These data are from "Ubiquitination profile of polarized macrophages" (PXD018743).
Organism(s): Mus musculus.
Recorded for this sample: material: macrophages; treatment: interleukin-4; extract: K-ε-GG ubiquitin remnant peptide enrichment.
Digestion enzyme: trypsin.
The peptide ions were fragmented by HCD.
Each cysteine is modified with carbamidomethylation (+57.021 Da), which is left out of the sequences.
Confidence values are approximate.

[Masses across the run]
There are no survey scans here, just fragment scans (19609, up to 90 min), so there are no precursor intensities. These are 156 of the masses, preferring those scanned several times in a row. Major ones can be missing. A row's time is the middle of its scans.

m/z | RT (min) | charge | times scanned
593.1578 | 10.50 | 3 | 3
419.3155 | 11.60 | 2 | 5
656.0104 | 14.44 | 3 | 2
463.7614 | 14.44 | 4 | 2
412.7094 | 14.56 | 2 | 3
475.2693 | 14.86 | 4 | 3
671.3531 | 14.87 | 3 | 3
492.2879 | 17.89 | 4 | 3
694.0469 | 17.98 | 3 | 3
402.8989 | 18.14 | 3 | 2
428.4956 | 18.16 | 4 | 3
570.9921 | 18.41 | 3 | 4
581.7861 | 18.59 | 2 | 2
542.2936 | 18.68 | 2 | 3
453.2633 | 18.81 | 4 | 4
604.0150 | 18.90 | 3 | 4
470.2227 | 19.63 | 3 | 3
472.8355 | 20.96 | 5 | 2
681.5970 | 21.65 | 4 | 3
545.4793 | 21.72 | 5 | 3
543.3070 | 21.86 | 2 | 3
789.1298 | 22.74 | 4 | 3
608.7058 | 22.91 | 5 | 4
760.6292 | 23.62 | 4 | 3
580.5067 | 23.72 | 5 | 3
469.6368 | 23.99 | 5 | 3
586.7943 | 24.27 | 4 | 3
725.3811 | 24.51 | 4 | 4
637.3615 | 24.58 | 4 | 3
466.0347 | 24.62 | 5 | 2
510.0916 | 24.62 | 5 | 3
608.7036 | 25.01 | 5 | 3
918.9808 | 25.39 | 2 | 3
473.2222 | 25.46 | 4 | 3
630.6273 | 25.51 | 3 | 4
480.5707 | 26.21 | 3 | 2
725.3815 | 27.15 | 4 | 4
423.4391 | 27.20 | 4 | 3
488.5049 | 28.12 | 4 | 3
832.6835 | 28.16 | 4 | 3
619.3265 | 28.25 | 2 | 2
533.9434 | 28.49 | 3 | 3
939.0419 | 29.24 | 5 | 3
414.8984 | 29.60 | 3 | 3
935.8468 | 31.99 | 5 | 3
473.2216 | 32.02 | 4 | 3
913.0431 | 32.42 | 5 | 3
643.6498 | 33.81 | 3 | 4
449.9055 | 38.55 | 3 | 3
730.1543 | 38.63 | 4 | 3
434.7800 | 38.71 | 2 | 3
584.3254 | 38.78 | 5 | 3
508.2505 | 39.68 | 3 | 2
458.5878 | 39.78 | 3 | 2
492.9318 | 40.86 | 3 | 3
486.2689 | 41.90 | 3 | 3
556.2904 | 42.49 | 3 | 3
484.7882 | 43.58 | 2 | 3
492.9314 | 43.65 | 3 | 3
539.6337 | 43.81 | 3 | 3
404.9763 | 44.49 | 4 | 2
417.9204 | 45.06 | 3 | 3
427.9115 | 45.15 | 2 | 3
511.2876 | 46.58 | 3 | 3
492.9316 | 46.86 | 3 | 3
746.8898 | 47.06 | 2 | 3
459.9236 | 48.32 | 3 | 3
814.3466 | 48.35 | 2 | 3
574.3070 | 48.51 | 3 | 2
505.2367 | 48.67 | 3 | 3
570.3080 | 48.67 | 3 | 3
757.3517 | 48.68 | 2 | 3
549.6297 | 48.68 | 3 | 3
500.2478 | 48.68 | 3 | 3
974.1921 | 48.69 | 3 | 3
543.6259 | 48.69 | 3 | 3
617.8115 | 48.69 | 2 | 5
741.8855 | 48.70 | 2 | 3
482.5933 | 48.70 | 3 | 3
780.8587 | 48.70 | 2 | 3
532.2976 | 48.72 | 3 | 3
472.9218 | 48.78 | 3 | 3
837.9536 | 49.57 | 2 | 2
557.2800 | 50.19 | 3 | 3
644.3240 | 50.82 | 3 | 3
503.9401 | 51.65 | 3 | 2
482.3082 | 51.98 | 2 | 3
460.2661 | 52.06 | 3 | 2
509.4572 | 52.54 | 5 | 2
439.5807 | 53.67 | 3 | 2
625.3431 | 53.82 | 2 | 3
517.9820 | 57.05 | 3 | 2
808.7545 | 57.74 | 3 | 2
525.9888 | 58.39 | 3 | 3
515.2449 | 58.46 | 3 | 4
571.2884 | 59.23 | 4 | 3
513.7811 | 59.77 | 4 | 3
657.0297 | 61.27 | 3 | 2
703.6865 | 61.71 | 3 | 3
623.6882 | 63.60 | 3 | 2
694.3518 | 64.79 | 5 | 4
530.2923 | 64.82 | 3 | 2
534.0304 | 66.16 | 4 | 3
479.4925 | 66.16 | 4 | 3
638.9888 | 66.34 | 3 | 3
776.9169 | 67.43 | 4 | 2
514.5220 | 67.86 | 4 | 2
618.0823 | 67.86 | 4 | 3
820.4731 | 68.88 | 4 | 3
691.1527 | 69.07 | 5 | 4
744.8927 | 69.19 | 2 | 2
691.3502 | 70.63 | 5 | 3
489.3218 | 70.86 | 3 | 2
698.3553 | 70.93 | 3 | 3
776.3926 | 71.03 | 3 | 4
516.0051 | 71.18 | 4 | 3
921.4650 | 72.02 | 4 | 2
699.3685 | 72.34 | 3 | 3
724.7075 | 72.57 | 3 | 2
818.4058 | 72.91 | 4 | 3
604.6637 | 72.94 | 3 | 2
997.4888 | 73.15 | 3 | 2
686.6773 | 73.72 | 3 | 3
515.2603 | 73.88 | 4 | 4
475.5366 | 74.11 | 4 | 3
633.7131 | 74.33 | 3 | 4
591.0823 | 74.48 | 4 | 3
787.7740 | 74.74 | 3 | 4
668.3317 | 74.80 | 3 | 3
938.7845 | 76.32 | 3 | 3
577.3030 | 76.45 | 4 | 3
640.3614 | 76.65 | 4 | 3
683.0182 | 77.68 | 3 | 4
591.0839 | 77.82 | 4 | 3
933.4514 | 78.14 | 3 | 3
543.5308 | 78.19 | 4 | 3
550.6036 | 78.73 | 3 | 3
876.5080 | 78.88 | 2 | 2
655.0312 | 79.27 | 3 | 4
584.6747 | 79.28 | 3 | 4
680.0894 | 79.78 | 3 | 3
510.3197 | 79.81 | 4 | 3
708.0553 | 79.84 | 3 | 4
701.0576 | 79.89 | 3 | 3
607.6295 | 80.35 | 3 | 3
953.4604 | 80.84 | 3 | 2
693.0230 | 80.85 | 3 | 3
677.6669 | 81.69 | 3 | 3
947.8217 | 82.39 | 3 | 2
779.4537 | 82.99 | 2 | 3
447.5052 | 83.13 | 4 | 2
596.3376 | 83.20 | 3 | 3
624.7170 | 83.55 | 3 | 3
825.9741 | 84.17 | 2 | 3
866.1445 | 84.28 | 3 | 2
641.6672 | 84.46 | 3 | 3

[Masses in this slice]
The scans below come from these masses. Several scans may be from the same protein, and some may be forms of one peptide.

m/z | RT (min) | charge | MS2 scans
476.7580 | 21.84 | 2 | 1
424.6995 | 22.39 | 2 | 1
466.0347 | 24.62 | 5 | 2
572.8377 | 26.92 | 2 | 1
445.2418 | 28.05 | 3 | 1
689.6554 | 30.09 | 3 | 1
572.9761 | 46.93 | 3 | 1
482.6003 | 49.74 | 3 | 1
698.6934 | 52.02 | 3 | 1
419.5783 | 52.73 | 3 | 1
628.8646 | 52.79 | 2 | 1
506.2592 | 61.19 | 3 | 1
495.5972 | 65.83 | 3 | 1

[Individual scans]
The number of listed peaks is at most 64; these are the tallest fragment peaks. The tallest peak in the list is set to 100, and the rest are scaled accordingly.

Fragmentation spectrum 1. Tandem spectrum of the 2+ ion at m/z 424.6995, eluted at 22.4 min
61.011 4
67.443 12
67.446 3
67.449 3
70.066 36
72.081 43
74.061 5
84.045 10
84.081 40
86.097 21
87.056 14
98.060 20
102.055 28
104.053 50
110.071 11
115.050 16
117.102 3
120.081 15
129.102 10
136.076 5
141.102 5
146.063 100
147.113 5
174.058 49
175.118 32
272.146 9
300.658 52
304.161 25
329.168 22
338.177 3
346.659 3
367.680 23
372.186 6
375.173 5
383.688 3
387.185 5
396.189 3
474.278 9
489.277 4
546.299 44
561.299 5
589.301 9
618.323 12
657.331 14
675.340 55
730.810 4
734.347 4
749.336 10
ID: unidentified

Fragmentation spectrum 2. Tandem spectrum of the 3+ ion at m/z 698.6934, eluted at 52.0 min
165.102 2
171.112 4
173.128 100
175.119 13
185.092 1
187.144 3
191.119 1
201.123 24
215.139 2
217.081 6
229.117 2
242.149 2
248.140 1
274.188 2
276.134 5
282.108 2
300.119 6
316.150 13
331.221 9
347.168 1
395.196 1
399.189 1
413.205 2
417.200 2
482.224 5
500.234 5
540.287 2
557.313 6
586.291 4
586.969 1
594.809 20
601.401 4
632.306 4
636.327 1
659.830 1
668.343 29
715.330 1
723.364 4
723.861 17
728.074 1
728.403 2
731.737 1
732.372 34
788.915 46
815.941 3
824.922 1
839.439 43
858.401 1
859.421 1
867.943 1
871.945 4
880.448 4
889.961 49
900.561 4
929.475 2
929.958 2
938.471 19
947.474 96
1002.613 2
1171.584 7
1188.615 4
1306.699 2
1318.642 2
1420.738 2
ID: SLDTTLQFPYK[+114.0429]EPERR
Certainty: 0.99
Other candidates: none
From: Proto-oncogene vav (Vav1, P27870)
Matched peaks:
165.102 2 none
171.112 4 none
173.128 100 a2
175.119 13 y1
185.092 1 none
187.144 3 int. TL-CO
191.119 1 none
201.123 24 b2
215.139 2 int. TL
217.081 6 int. DT
229.117 2 int. LD
242.149 2 int. LQ
248.140 1 int. QF-CO
274.188 2 none
276.134 5 int. QF
282.108 2 none
300.119 6 none
316.150 13 b3
331.221 9 y2
347.168 1 none
395.196 1 none
399.189 1 b4-H2O
413.205 2 none
417.200 2 b4
482.224 5 none
500.234 5 b5-H2O
540.287 2 y4-NH3
557.313 6 y4
586.291 4 y8-NH3++
586.969 1 none
594.809 20 y8++
601.401 4 none
632.306 4 int. PYK[+114.0429]E
636.327 1 none
659.830 1 y9-NH3++
668.343 29 y9++
715.330 1 none
723.364 4 y10-H2O++
723.861 17 y10-NH3++
728.074 1 none
728.403 2 none
731.737 1 none
732.372 34 y10++
788.915 46 y11++
815.941 3 none
824.922 1 none
839.439 43 y12++
858.401 1 int. PYK[+114.0429]EPE
859.421 1 none
867.943 1 none
871.945 4 none
880.448 4 none
889.961 49 y13++
900.561 4 none
929.475 2 none
929.958 2 none
938.471 19 y14-H2O++
947.474 96 y14++
1002.613 2 none
1171.584 7 y8-NH3
1188.615 4 y8
1306.699 2 none
1318.642 2 y9-NH3
1420.738 2 none

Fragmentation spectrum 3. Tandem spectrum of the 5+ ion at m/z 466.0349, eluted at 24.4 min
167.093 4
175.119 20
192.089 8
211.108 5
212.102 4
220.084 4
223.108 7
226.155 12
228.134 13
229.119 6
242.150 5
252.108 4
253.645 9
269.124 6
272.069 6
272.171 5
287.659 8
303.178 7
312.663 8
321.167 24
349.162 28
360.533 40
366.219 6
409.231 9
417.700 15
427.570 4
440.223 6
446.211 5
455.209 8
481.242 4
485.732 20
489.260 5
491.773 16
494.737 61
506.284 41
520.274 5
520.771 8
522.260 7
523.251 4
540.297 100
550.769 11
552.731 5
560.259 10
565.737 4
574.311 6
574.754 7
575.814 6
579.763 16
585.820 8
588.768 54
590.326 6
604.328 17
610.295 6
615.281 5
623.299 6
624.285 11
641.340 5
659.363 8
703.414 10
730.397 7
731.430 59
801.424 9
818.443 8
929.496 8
ID: unidentified

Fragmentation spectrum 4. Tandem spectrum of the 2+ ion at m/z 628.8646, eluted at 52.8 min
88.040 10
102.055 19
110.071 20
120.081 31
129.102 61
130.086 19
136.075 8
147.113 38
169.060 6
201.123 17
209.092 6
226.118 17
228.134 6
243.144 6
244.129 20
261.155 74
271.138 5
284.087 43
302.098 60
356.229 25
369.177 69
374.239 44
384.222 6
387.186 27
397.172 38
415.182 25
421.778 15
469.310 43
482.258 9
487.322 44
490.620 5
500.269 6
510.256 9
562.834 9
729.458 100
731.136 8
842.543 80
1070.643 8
ID: EGDIIK[+114.0429]ILNK
Certainty: 0.99
Other candidates: none
From: Proto-oncogene vav (Vav1, P27870)
Matched peaks:
88.040 10 Imm-D
102.055 19 a1
110.071 20 none
120.081 31 none
129.102 61 y1-H2O
130.086 19 y1-NH3
136.075 8 none
147.113 38 y1
169.060 6 b2-H2O
201.123 17 none
209.092 6 none
226.118 17 none
228.134 6 int. LN
243.144 6 y2-H2O
244.129 20 y2-NH3
261.155 74 y2
271.138 5 none
284.087 43 b3-H2O
302.098 60 b3
356.229 25 y3-H2O
369.177 69 none
374.239 44 y3
384.222 6 none
387.186 27 a4
397.172 38 b4-H2O
415.182 25 b4
421.778 15 y6++
469.310 43 y4-H2O
482.258 9 none
487.322 44 y4
490.620 5 none
500.269 6 none
510.256 9 b5-H2O
562.834 9 none
729.458 100 y5
731.136 8 none
842.543 80 y6
1070.643 8 none

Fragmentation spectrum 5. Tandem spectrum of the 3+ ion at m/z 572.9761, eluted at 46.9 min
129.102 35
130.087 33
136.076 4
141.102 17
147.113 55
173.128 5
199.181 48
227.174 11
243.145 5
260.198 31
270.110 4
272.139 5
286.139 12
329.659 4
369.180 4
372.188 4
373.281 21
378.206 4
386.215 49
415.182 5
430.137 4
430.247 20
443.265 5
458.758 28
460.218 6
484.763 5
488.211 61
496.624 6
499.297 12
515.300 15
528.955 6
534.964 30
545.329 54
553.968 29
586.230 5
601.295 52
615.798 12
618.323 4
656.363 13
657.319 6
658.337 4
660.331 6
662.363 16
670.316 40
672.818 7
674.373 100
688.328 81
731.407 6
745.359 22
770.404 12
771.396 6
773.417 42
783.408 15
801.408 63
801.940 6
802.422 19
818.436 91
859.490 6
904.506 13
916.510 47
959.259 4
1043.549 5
ID: DRSELSLK[+114.0429]EGDIIK
Certainty: 0.99
Other candidates: none
From: Proto-oncogene vav (Vav1, P27870)
Matched peaks:
129.102 35 y1-H2O
130.087 33 y1-NH3
136.076 4 none
141.102 17 none
147.113 55 y1
173.128 5 none
199.181 48 int. II-CO
227.174 11 int. II
243.145 5 none
260.198 31 y2
270.110 4 none
272.139 5 b2
286.139 12 int. GDI
329.659 4 none
369.180 4 none
372.188 4 int. K[+114.0429]E
373.281 21 y3
378.206 4 none
386.215 49 none
415.182 5 int. EGDI
430.137 4 none
430.247 20 none
443.265 5 int. SLK[+114.0429]
458.758 28 y7++
460.218 6 a4
484.763 5 none
488.211 61 b4
496.624 6 none
499.297 12 none
515.300 15 y8++
528.955 6 none
534.964 30 none
545.329 54 y5
553.968 29 none
586.230 5 none
601.295 52 b5
615.798 12 none
618.323 4 none
656.363 13 y6-H2O
657.319 6 none
658.337 4 none
660.331 6 a6
662.363 16 none
670.316 40 b6-H2O
672.818 7 b11++
674.373 100 y6
688.328 81 b6
731.407 6 none
745.359 22 none
770.404 12 none
771.396 6 none
773.417 42 a7
783.408 15 none
801.408 63 b7
801.940 6 none
802.422 19 none
818.436 91 none
859.490 6 none
904.506 13 none
916.510 47 y7
959.259 4 none
1043.549 5 b8

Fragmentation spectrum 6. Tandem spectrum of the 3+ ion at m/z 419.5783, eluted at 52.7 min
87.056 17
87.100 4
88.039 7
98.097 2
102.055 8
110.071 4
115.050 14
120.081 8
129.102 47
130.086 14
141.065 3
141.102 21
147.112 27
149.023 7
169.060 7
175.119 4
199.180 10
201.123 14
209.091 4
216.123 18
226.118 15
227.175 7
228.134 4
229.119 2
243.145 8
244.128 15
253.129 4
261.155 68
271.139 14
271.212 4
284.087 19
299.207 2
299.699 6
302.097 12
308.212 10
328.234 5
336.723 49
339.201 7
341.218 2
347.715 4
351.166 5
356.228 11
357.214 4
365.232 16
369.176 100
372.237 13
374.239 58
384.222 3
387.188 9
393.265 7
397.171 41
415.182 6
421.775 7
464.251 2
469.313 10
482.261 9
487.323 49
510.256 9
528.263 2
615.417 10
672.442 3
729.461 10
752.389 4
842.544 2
Same neutral mass as scan 4, in a different charge state and at about the same time. Recurring here: scan 4's b4, y1, y2, y3, y4, y5, y6 and y6++.
ID: EGDIIK[+114.0429]ILNK
Certainty: 0.99
Other candidates: none
From: Proto-oncogene vav (Vav1, P27870)
Matched peaks:
87.056 17 Imm-N
87.100 4 none
88.039 7 Imm-D
98.097 2 none
102.055 8 a1
110.071 4 none
115.050 14 none
120.081 8 none
129.102 47 y1-H2O
130.086 14 y1-NH3
141.065 3 none
141.102 21 none
147.112 27 y1
149.023 7 none
169.060 7 b2-H2O
175.119 4 none
199.180 10 int. II-CO
201.123 14 int. DI-CO
209.091 4 none
216.123 18 none
226.118 15 none
227.175 7 int. II
228.134 4 int. LN
229.119 2 int. DI
243.145 8 y2-H2O
244.128 15 y2-NH3
253.129 4 none
261.155 68 y2
271.139 14 none
271.212 4 none
284.087 19 b3-H2O
299.207 2 none
299.699 6 none
302.097 12 b3
308.212 10 none
328.234 5 none
336.723 49 none
339.201 7 none
341.218 2 int. ILN
347.715 4 none
351.166 5 none
356.228 11 y3-H2O
357.214 4 y3-NH3
365.232 16 y5++
369.176 100 none
372.237 13 none
374.239 58 y3
384.222 3 none
387.188 9 a4
393.265 7 none
397.171 41 b4-H2O
415.182 6 b4
421.775 7 y6++
464.251 2 none
469.313 10 y4-H2O
482.261 9 none
487.323 49 y4
510.256 9 b5-H2O
528.263 2 b5
615.417 10 none
672.442 3 none
729.461 10 y5
752.389 4 b6-H2O
842.544 2 y6

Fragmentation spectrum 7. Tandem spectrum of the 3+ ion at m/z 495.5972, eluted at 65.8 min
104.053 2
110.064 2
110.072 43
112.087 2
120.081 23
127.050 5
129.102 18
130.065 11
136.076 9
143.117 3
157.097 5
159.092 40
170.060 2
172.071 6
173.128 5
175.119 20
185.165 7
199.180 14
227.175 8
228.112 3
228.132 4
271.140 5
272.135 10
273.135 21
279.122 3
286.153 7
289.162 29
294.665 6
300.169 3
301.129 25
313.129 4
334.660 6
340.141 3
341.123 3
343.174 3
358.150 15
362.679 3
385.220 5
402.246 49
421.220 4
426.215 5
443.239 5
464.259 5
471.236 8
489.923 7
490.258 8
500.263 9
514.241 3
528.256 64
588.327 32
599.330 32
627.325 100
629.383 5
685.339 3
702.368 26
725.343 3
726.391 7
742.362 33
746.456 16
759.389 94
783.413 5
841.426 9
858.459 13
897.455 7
ID: HYGLGVVGNWLNR
Certainty: 0.99
Other candidates: none
From: Inactive rhomboid protein 2 (Rhbdf2, Q80WQ6)
Matched peaks:
104.053 2 none
110.064 2 none
110.072 43 Imm-H
112.087 2 Imm-R-NH3
120.081 23 none
127.050 5 none
129.102 18 int. GV-CO
130.065 11 none
136.076 9 Imm-Y
143.117 3 none
157.097 5 int. GV
159.092 40 Imm-W
170.060 2 none
172.071 6 int. GN
173.128 5 none
175.119 20 y1
185.165 7 none
199.180 14 none
227.175 8 none
228.112 3 none
228.132 4 int. LN
271.140 5 int. VGN
272.135 10 y2-NH3
273.135 21 a2
279.122 3 none
286.153 7 y4-NH3++
289.162 29 y2
294.665 6 y4++
300.169 3 int. WL
301.129 25 b2
313.129 4 none
334.660 6 none
340.141 3 b3-H2O
341.123 3 none
343.174 3 y5-NH3++
358.150 15 b3
362.679 3 none
385.220 5 y3-NH3
402.246 49 y3
421.220 4 y7-NH3++
426.215 5 none
443.239 5 a4
464.259 5 none
471.236 8 b4
489.923 7 p-NH3+++
490.258 8 p-NH3+++ 13C
500.263 9 a5
514.241 3 none
528.256 64 b5
588.327 32 y4
599.330 32 a6
627.325 100 b6
629.383 5 none
685.339 3 y5-NH3
702.368 26 y5
725.343 3 none
726.391 7 b7
742.362 33 y6-NH3
746.456 16 none
759.389 94 y6
783.413 5 b8
841.426 9 y7-NH3
858.459 13 y7
897.455 7 b9

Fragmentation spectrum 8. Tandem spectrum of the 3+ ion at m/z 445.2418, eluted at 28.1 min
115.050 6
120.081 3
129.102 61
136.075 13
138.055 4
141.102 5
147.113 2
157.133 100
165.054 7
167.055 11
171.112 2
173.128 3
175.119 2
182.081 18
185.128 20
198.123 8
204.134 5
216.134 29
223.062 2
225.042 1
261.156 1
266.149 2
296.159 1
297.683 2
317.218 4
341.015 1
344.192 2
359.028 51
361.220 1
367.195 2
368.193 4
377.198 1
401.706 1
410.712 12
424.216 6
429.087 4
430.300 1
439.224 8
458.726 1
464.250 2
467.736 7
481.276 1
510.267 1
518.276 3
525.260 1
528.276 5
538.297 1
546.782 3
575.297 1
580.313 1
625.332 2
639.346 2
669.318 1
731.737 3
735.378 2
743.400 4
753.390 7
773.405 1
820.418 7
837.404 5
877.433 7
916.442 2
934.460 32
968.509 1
ID: AISKPPAGSTK[+114.0429]Y
Certainty: 0.99
Other candidates: none
From: Proto-oncogene vav (Vav1, P27870)
Matched peaks:
115.050 6 none
120.081 3 none
129.102 61 none
136.075 13 Imm-Y
138.055 4 none
141.102 5 none
147.113 2 none
157.133 100 a2
165.054 7 none
167.055 11 none
171.112 2 none
173.128 3 none
175.119 2 none
182.081 18 y1
185.128 20 b2
198.123 8 int. SK-H2O
204.134 5 none
216.134 29 int. SK
223.062 2 none
225.042 1 none
261.156 1 none
266.149 2 int. PPA
296.159 1 none
297.683 2 b6++
317.218 4 none
341.015 1 none
344.192 2 int. TK[+114.0429]
359.028 51 none
361.220 1 none
367.195 2 none
368.193 4 none
377.198 1 none
401.706 1 none
410.712 12 none
424.216 6 y2
429.087 4 none
430.300 1 none
439.224 8 none
458.726 1 y8-H2O++
464.250 2 none
467.736 7 y8++
481.276 1 none
510.267 1 none
518.276 3 none
525.260 1 y3
528.276 5 none
538.297 1 none
546.782 3 none
575.297 1 y10++
580.313 1 none
625.332 2 none
639.346 2 none
669.318 1 y5
731.737 3 none
735.378 2 none
743.400 4 none
753.390 7 none
773.405 1 none
820.418 7 none
837.404 5 y7
877.433 7 none
916.442 2 y8-H2O
934.460 32 y8
968.509 1 none

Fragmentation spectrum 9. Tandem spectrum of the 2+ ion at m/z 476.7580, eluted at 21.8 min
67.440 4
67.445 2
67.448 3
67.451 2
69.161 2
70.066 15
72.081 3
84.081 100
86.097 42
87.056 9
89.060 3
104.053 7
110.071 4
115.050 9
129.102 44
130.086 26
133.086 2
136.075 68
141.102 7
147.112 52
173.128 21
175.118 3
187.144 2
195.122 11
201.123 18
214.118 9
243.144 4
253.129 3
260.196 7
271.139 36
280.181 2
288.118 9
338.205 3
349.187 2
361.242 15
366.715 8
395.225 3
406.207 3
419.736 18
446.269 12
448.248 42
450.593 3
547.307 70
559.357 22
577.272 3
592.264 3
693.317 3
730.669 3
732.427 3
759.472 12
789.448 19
ID: YK[+114.0429]ADTLK
Certainty: 0.99
Other candidates: none
From: Translation initiation factor eIF2B subunit alpha (Eif2b1, Q99LC8)
Matched peaks:
67.440 4 none
67.445 2 none
67.448 3 none
67.451 2 none
69.161 2 none
70.066 15 none
72.081 3 none
84.081 100 Imm-K-NH3
86.097 42 Imm-L/I
87.056 9 none
89.060 3 none
104.053 7 none
110.071 4 none
115.050 9 none
129.102 44 y1-H2O
130.086 26 y1-NH3
133.086 2 none
136.075 68 Imm-Y
141.102 7 none
147.112 52 y1
173.128 21 none
175.118 3 none
187.144 2 none
195.122 11 none
201.123 18 none
214.118 9 none
243.144 4 none
253.129 3 none
260.196 7 y2
271.139 36 none
280.181 2 none
288.118 9 int. ADT
338.205 3 none
349.187 2 none
361.242 15 y3
366.715 8 none
395.225 3 y6++
406.207 3 b2
419.736 18 none
446.269 12 none
448.248 42 none
450.593 3 none
547.307 70 y5
559.357 22 none
577.272 3 none
592.264 3 b4
693.317 3 b5
730.669 3 none
732.427 3 none
759.472 12 none
789.448 19 y6

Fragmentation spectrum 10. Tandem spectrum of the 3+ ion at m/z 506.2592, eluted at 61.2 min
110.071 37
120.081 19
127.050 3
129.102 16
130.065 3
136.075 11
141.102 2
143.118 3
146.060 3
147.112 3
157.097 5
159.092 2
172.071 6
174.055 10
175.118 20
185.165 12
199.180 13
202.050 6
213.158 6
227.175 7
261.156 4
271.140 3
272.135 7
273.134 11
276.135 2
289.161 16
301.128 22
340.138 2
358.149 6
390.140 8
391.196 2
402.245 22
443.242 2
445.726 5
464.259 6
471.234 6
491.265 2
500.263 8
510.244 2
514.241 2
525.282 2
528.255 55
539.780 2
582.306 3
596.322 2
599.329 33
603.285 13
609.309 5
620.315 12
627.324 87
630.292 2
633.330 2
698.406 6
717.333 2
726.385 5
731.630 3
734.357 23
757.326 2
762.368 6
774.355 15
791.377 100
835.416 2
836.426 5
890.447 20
Against scan 7, the neutral mass is about 31.99 Da heavier. Recurring here: scan 7's b3, b4, b5, b6, b7, y1, y2 and y3. Moved by the same mass: that scan's y4 to 620.315, y5 to 734.357, y6 to 791.377, y7 to 890.447.
ID: HYGLGVVGNW[+31.9898]LNR
Certainty: 0.90
Other candidates: none
From: Inactive rhomboid protein 2 (Rhbdf2, Q80WQ6)
Matched peaks:
110.071 37 Imm-H
120.081 19 none
127.050 3 none
129.102 16 int. GV-CO
130.065 3 none
136.075 11 Imm-Y
141.102 2 none
143.118 3 none
146.060 3 none
147.112 3 none
157.097 5 int. GV
159.092 2 Imm-W
172.071 6 int. GN
174.055 10 none
175.118 20 y1
185.165 12 none
199.180 13 none
202.050 6 none
213.158 6 none
227.175 7 none
261.156 4 none
271.140 3 int. VGN
272.135 7 y2-NH3
273.134 11 a2
276.135 2 none
289.161 16 y2
301.128 22 b2
340.138 2 b3-H2O
358.149 6 b3
390.140 8 int. GNW[+31.9898]
391.196 2 int. YGLG
402.245 22 y3
443.242 2 a4
445.726 5 y7++
464.259 6 none
471.234 6 b4
491.265 2 none
500.263 8 a5
510.244 2 b5-H2O
514.241 2 none
525.282 2 none
528.255 55 b5
539.780 2 none
582.306 3 none
596.322 2 none
599.329 33 a6
603.285 13 y4-NH3
609.309 5 b6-H2O
620.315 12 y4
627.324 87 b6
630.292 2 none
633.330 2 none
698.406 6 none
717.333 2 y5-NH3
726.385 5 b7
731.630 3 none
734.357 23 y5
757.326 2 none
762.368 6 none
774.355 15 y6-NH3
791.377 100 y6
835.416 2 none
836.426 5 none
890.447 20 y7

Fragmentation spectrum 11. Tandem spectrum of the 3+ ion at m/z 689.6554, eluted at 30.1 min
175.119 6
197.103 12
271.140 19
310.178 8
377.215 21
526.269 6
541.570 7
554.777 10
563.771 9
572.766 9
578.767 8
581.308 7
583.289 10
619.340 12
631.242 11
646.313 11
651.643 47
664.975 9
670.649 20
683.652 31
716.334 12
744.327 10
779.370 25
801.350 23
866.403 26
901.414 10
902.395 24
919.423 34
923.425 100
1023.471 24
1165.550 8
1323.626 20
ID: GRPCCIGTK[+114.0429]GSCEITTR
Certainty: 0.99
Other candidates: none
From: Inactive rhomboid protein 2 (Rhbdf2, Q80WQ6)
Matched peaks:
175.119 6 y1
197.103 12 b2-NH3
271.140 19 none
310.178 8 none
377.215 21 y3
526.269 6 none
541.570 7 none
554.777 10 none
563.771 9 b9-H2O++
572.766 9 b9++
578.767 8 none
581.308 7 none
583.289 10 y9++
619.340 12 y5
631.242 11 b5
646.313 11 none
651.643 47 none
664.975 9 none
670.649 20 y16+++
683.652 31 p-H2O+++
716.334 12 a6
744.327 10 b6
779.370 25 y6
801.350 23 b7
866.403 26 y7
901.414 10 none
902.395 24 b8
919.423 34 none
923.425 100 y8
1023.471 24 none
1165.550 8 none
1323.626 20 y11

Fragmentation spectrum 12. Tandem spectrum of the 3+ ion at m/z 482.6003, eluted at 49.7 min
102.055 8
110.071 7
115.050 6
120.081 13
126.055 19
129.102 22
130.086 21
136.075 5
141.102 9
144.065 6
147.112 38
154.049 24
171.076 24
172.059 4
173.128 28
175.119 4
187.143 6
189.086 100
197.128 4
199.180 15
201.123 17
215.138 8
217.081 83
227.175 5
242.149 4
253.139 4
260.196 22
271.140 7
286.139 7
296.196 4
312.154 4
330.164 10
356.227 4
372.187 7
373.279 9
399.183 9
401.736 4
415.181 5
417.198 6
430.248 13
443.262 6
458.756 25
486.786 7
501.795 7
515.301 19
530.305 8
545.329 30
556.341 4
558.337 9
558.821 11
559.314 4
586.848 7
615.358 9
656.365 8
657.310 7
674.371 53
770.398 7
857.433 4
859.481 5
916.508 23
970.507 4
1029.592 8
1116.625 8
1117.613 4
Compared with scan 5, the neutral mass is about 271.13 Da lighter. The peaks in common include scan 5's y1, y2, y3, y5, y6, y7, y7++ and y8++. Moved by the same mass: that scan's b4 to 217.081 (b2 here), b5 to 330.164 (b3 here), b6 to 417.198 (b4 here).
ID: SELSLK[+114.0429]EGDIIK
Certainty: 0.99
Other candidates: none
From: Proto-oncogene vav (Vav1, P27870)
Matched peaks:
102.055 8 Imm-E
110.071 7 none
115.050 6 none
120.081 13 none
126.055 19 none
129.102 22 y1-H2O
130.086 21 y1-NH3
136.075 5 none
141.102 9 none
144.065 6 none
147.112 38 y1
154.049 24 none
171.076 24 none
172.059 4 none
173.128 28 int. LS-CO
175.119 4 none
187.143 6 y3++
189.086 100 a2
197.128 4 none
199.180 15 int. II-CO
201.123 17 int. LS
215.138 8 none
217.081 83 b2
227.175 5 int. II
242.149 4 none
253.139 4 none
260.196 22 y2
271.140 7 none
286.139 7 int. GDI
296.196 4 none
312.154 4 b3-H2O
330.164 10 b3
356.227 4 int. LK[+114.0429]
372.187 7 int. K[+114.0429]E
373.279 9 y3
399.183 9 b4-H2O
401.736 4 none
415.181 5 int. EGDI
417.198 6 b4
430.248 13 none
443.262 6 int. SLK[+114.0429]
458.756 25 y7++
486.786 7 none
501.795 7 none
515.301 19 y8++
530.305 8 none
545.329 30 y5
556.341 4 int. LSLK[+114.0429]
558.337 9 none
558.821 11 y9++
559.314 4 none
586.848 7 none
615.358 9 y10++
656.365 8 y6-H2O
657.310 7 none
674.371 53 y6
770.398 7 none
857.433 4 none
859.481 5 none
916.508 23 y7
970.507 4 none
1029.592 8 y8
1116.625 8 y9
1117.613 4 none

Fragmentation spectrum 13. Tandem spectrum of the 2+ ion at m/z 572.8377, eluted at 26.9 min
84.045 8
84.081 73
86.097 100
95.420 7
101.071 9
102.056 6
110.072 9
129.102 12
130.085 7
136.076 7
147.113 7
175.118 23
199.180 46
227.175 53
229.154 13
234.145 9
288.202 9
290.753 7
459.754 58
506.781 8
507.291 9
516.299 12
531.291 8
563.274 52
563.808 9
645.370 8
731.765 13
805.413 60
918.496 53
ID: LLIK[+114.0429]GNSASK
Certainty: 0.95
Other candidates: none
From: HAUS augmin-like complex subunit 5 (Haus5, Q9D786)
Matched peaks:
84.045 8 none
84.081 73 Imm-K-NH3
86.097 100 Imm-L/I
95.420 7 none
101.071 9 none
102.056 6 none
110.072 9 none
129.102 12 y1-H2O
130.085 7 y1-NH3
136.076 7 none
147.113 7 y1
175.118 23 none
199.180 46 a2
227.175 53 b2
229.154 13 none
234.145 9 y2
288.202 9 none
290.753 7 none
459.754 58 y8++
506.781 8 none
507.291 9 y9-H2O++
516.299 12 y9++
531.291 8 none
563.274 52 y6
563.808 9 none
645.370 8 none
731.765 13 none
805.413 60 y7
918.496 53 y8

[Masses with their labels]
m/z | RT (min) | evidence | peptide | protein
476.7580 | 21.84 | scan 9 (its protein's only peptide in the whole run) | YK[+114.0429]ADTLK | Eif2b1 (rests on one peptide)
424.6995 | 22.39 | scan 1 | unknown | -
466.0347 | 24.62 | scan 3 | unknown | -
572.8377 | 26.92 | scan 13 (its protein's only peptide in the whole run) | LLIK[+114.0429]GNSASK | Haus5 (rests on one peptide)
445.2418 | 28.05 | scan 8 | AISKPPAGSTK[+114.0429]Y | Vav1
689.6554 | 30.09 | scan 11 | GRPCCIGTK[+114.0429]GSCEITTR | Rhbdf2
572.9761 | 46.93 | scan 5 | DRSELSLK[+114.0429]EGDIIK | Vav1
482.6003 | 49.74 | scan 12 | SELSLK[+114.0429]EGDIIK | Vav1
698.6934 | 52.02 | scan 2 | SLDTTLQFPYK[+114.0429]EPERR | Vav1
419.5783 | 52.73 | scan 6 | EGDIIK[+114.0429]ILNK | Vav1
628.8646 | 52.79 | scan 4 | EGDIIK[+114.0429]ILNK | Vav1
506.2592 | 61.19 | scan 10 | HYGLGVVGNW[+31.9898]LNR | Rhbdf2
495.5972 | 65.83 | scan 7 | HYGLGVVGNWLNR | Rhbdf2

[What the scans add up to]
- Scans 2, 4, 5, 6, 8 and 12: 5 peptides of Proto-oncogene vav (Vav1, P27870). These scans cover residues 756-783 and 797-814 of its 845 residues.
- Scans 7, 10 and 11: 2 peptides of Inactive rhomboid protein 2 (Rhbdf2, Q80WQ6). These scans cover residues 340-352 and 568-584 of its 827 residues.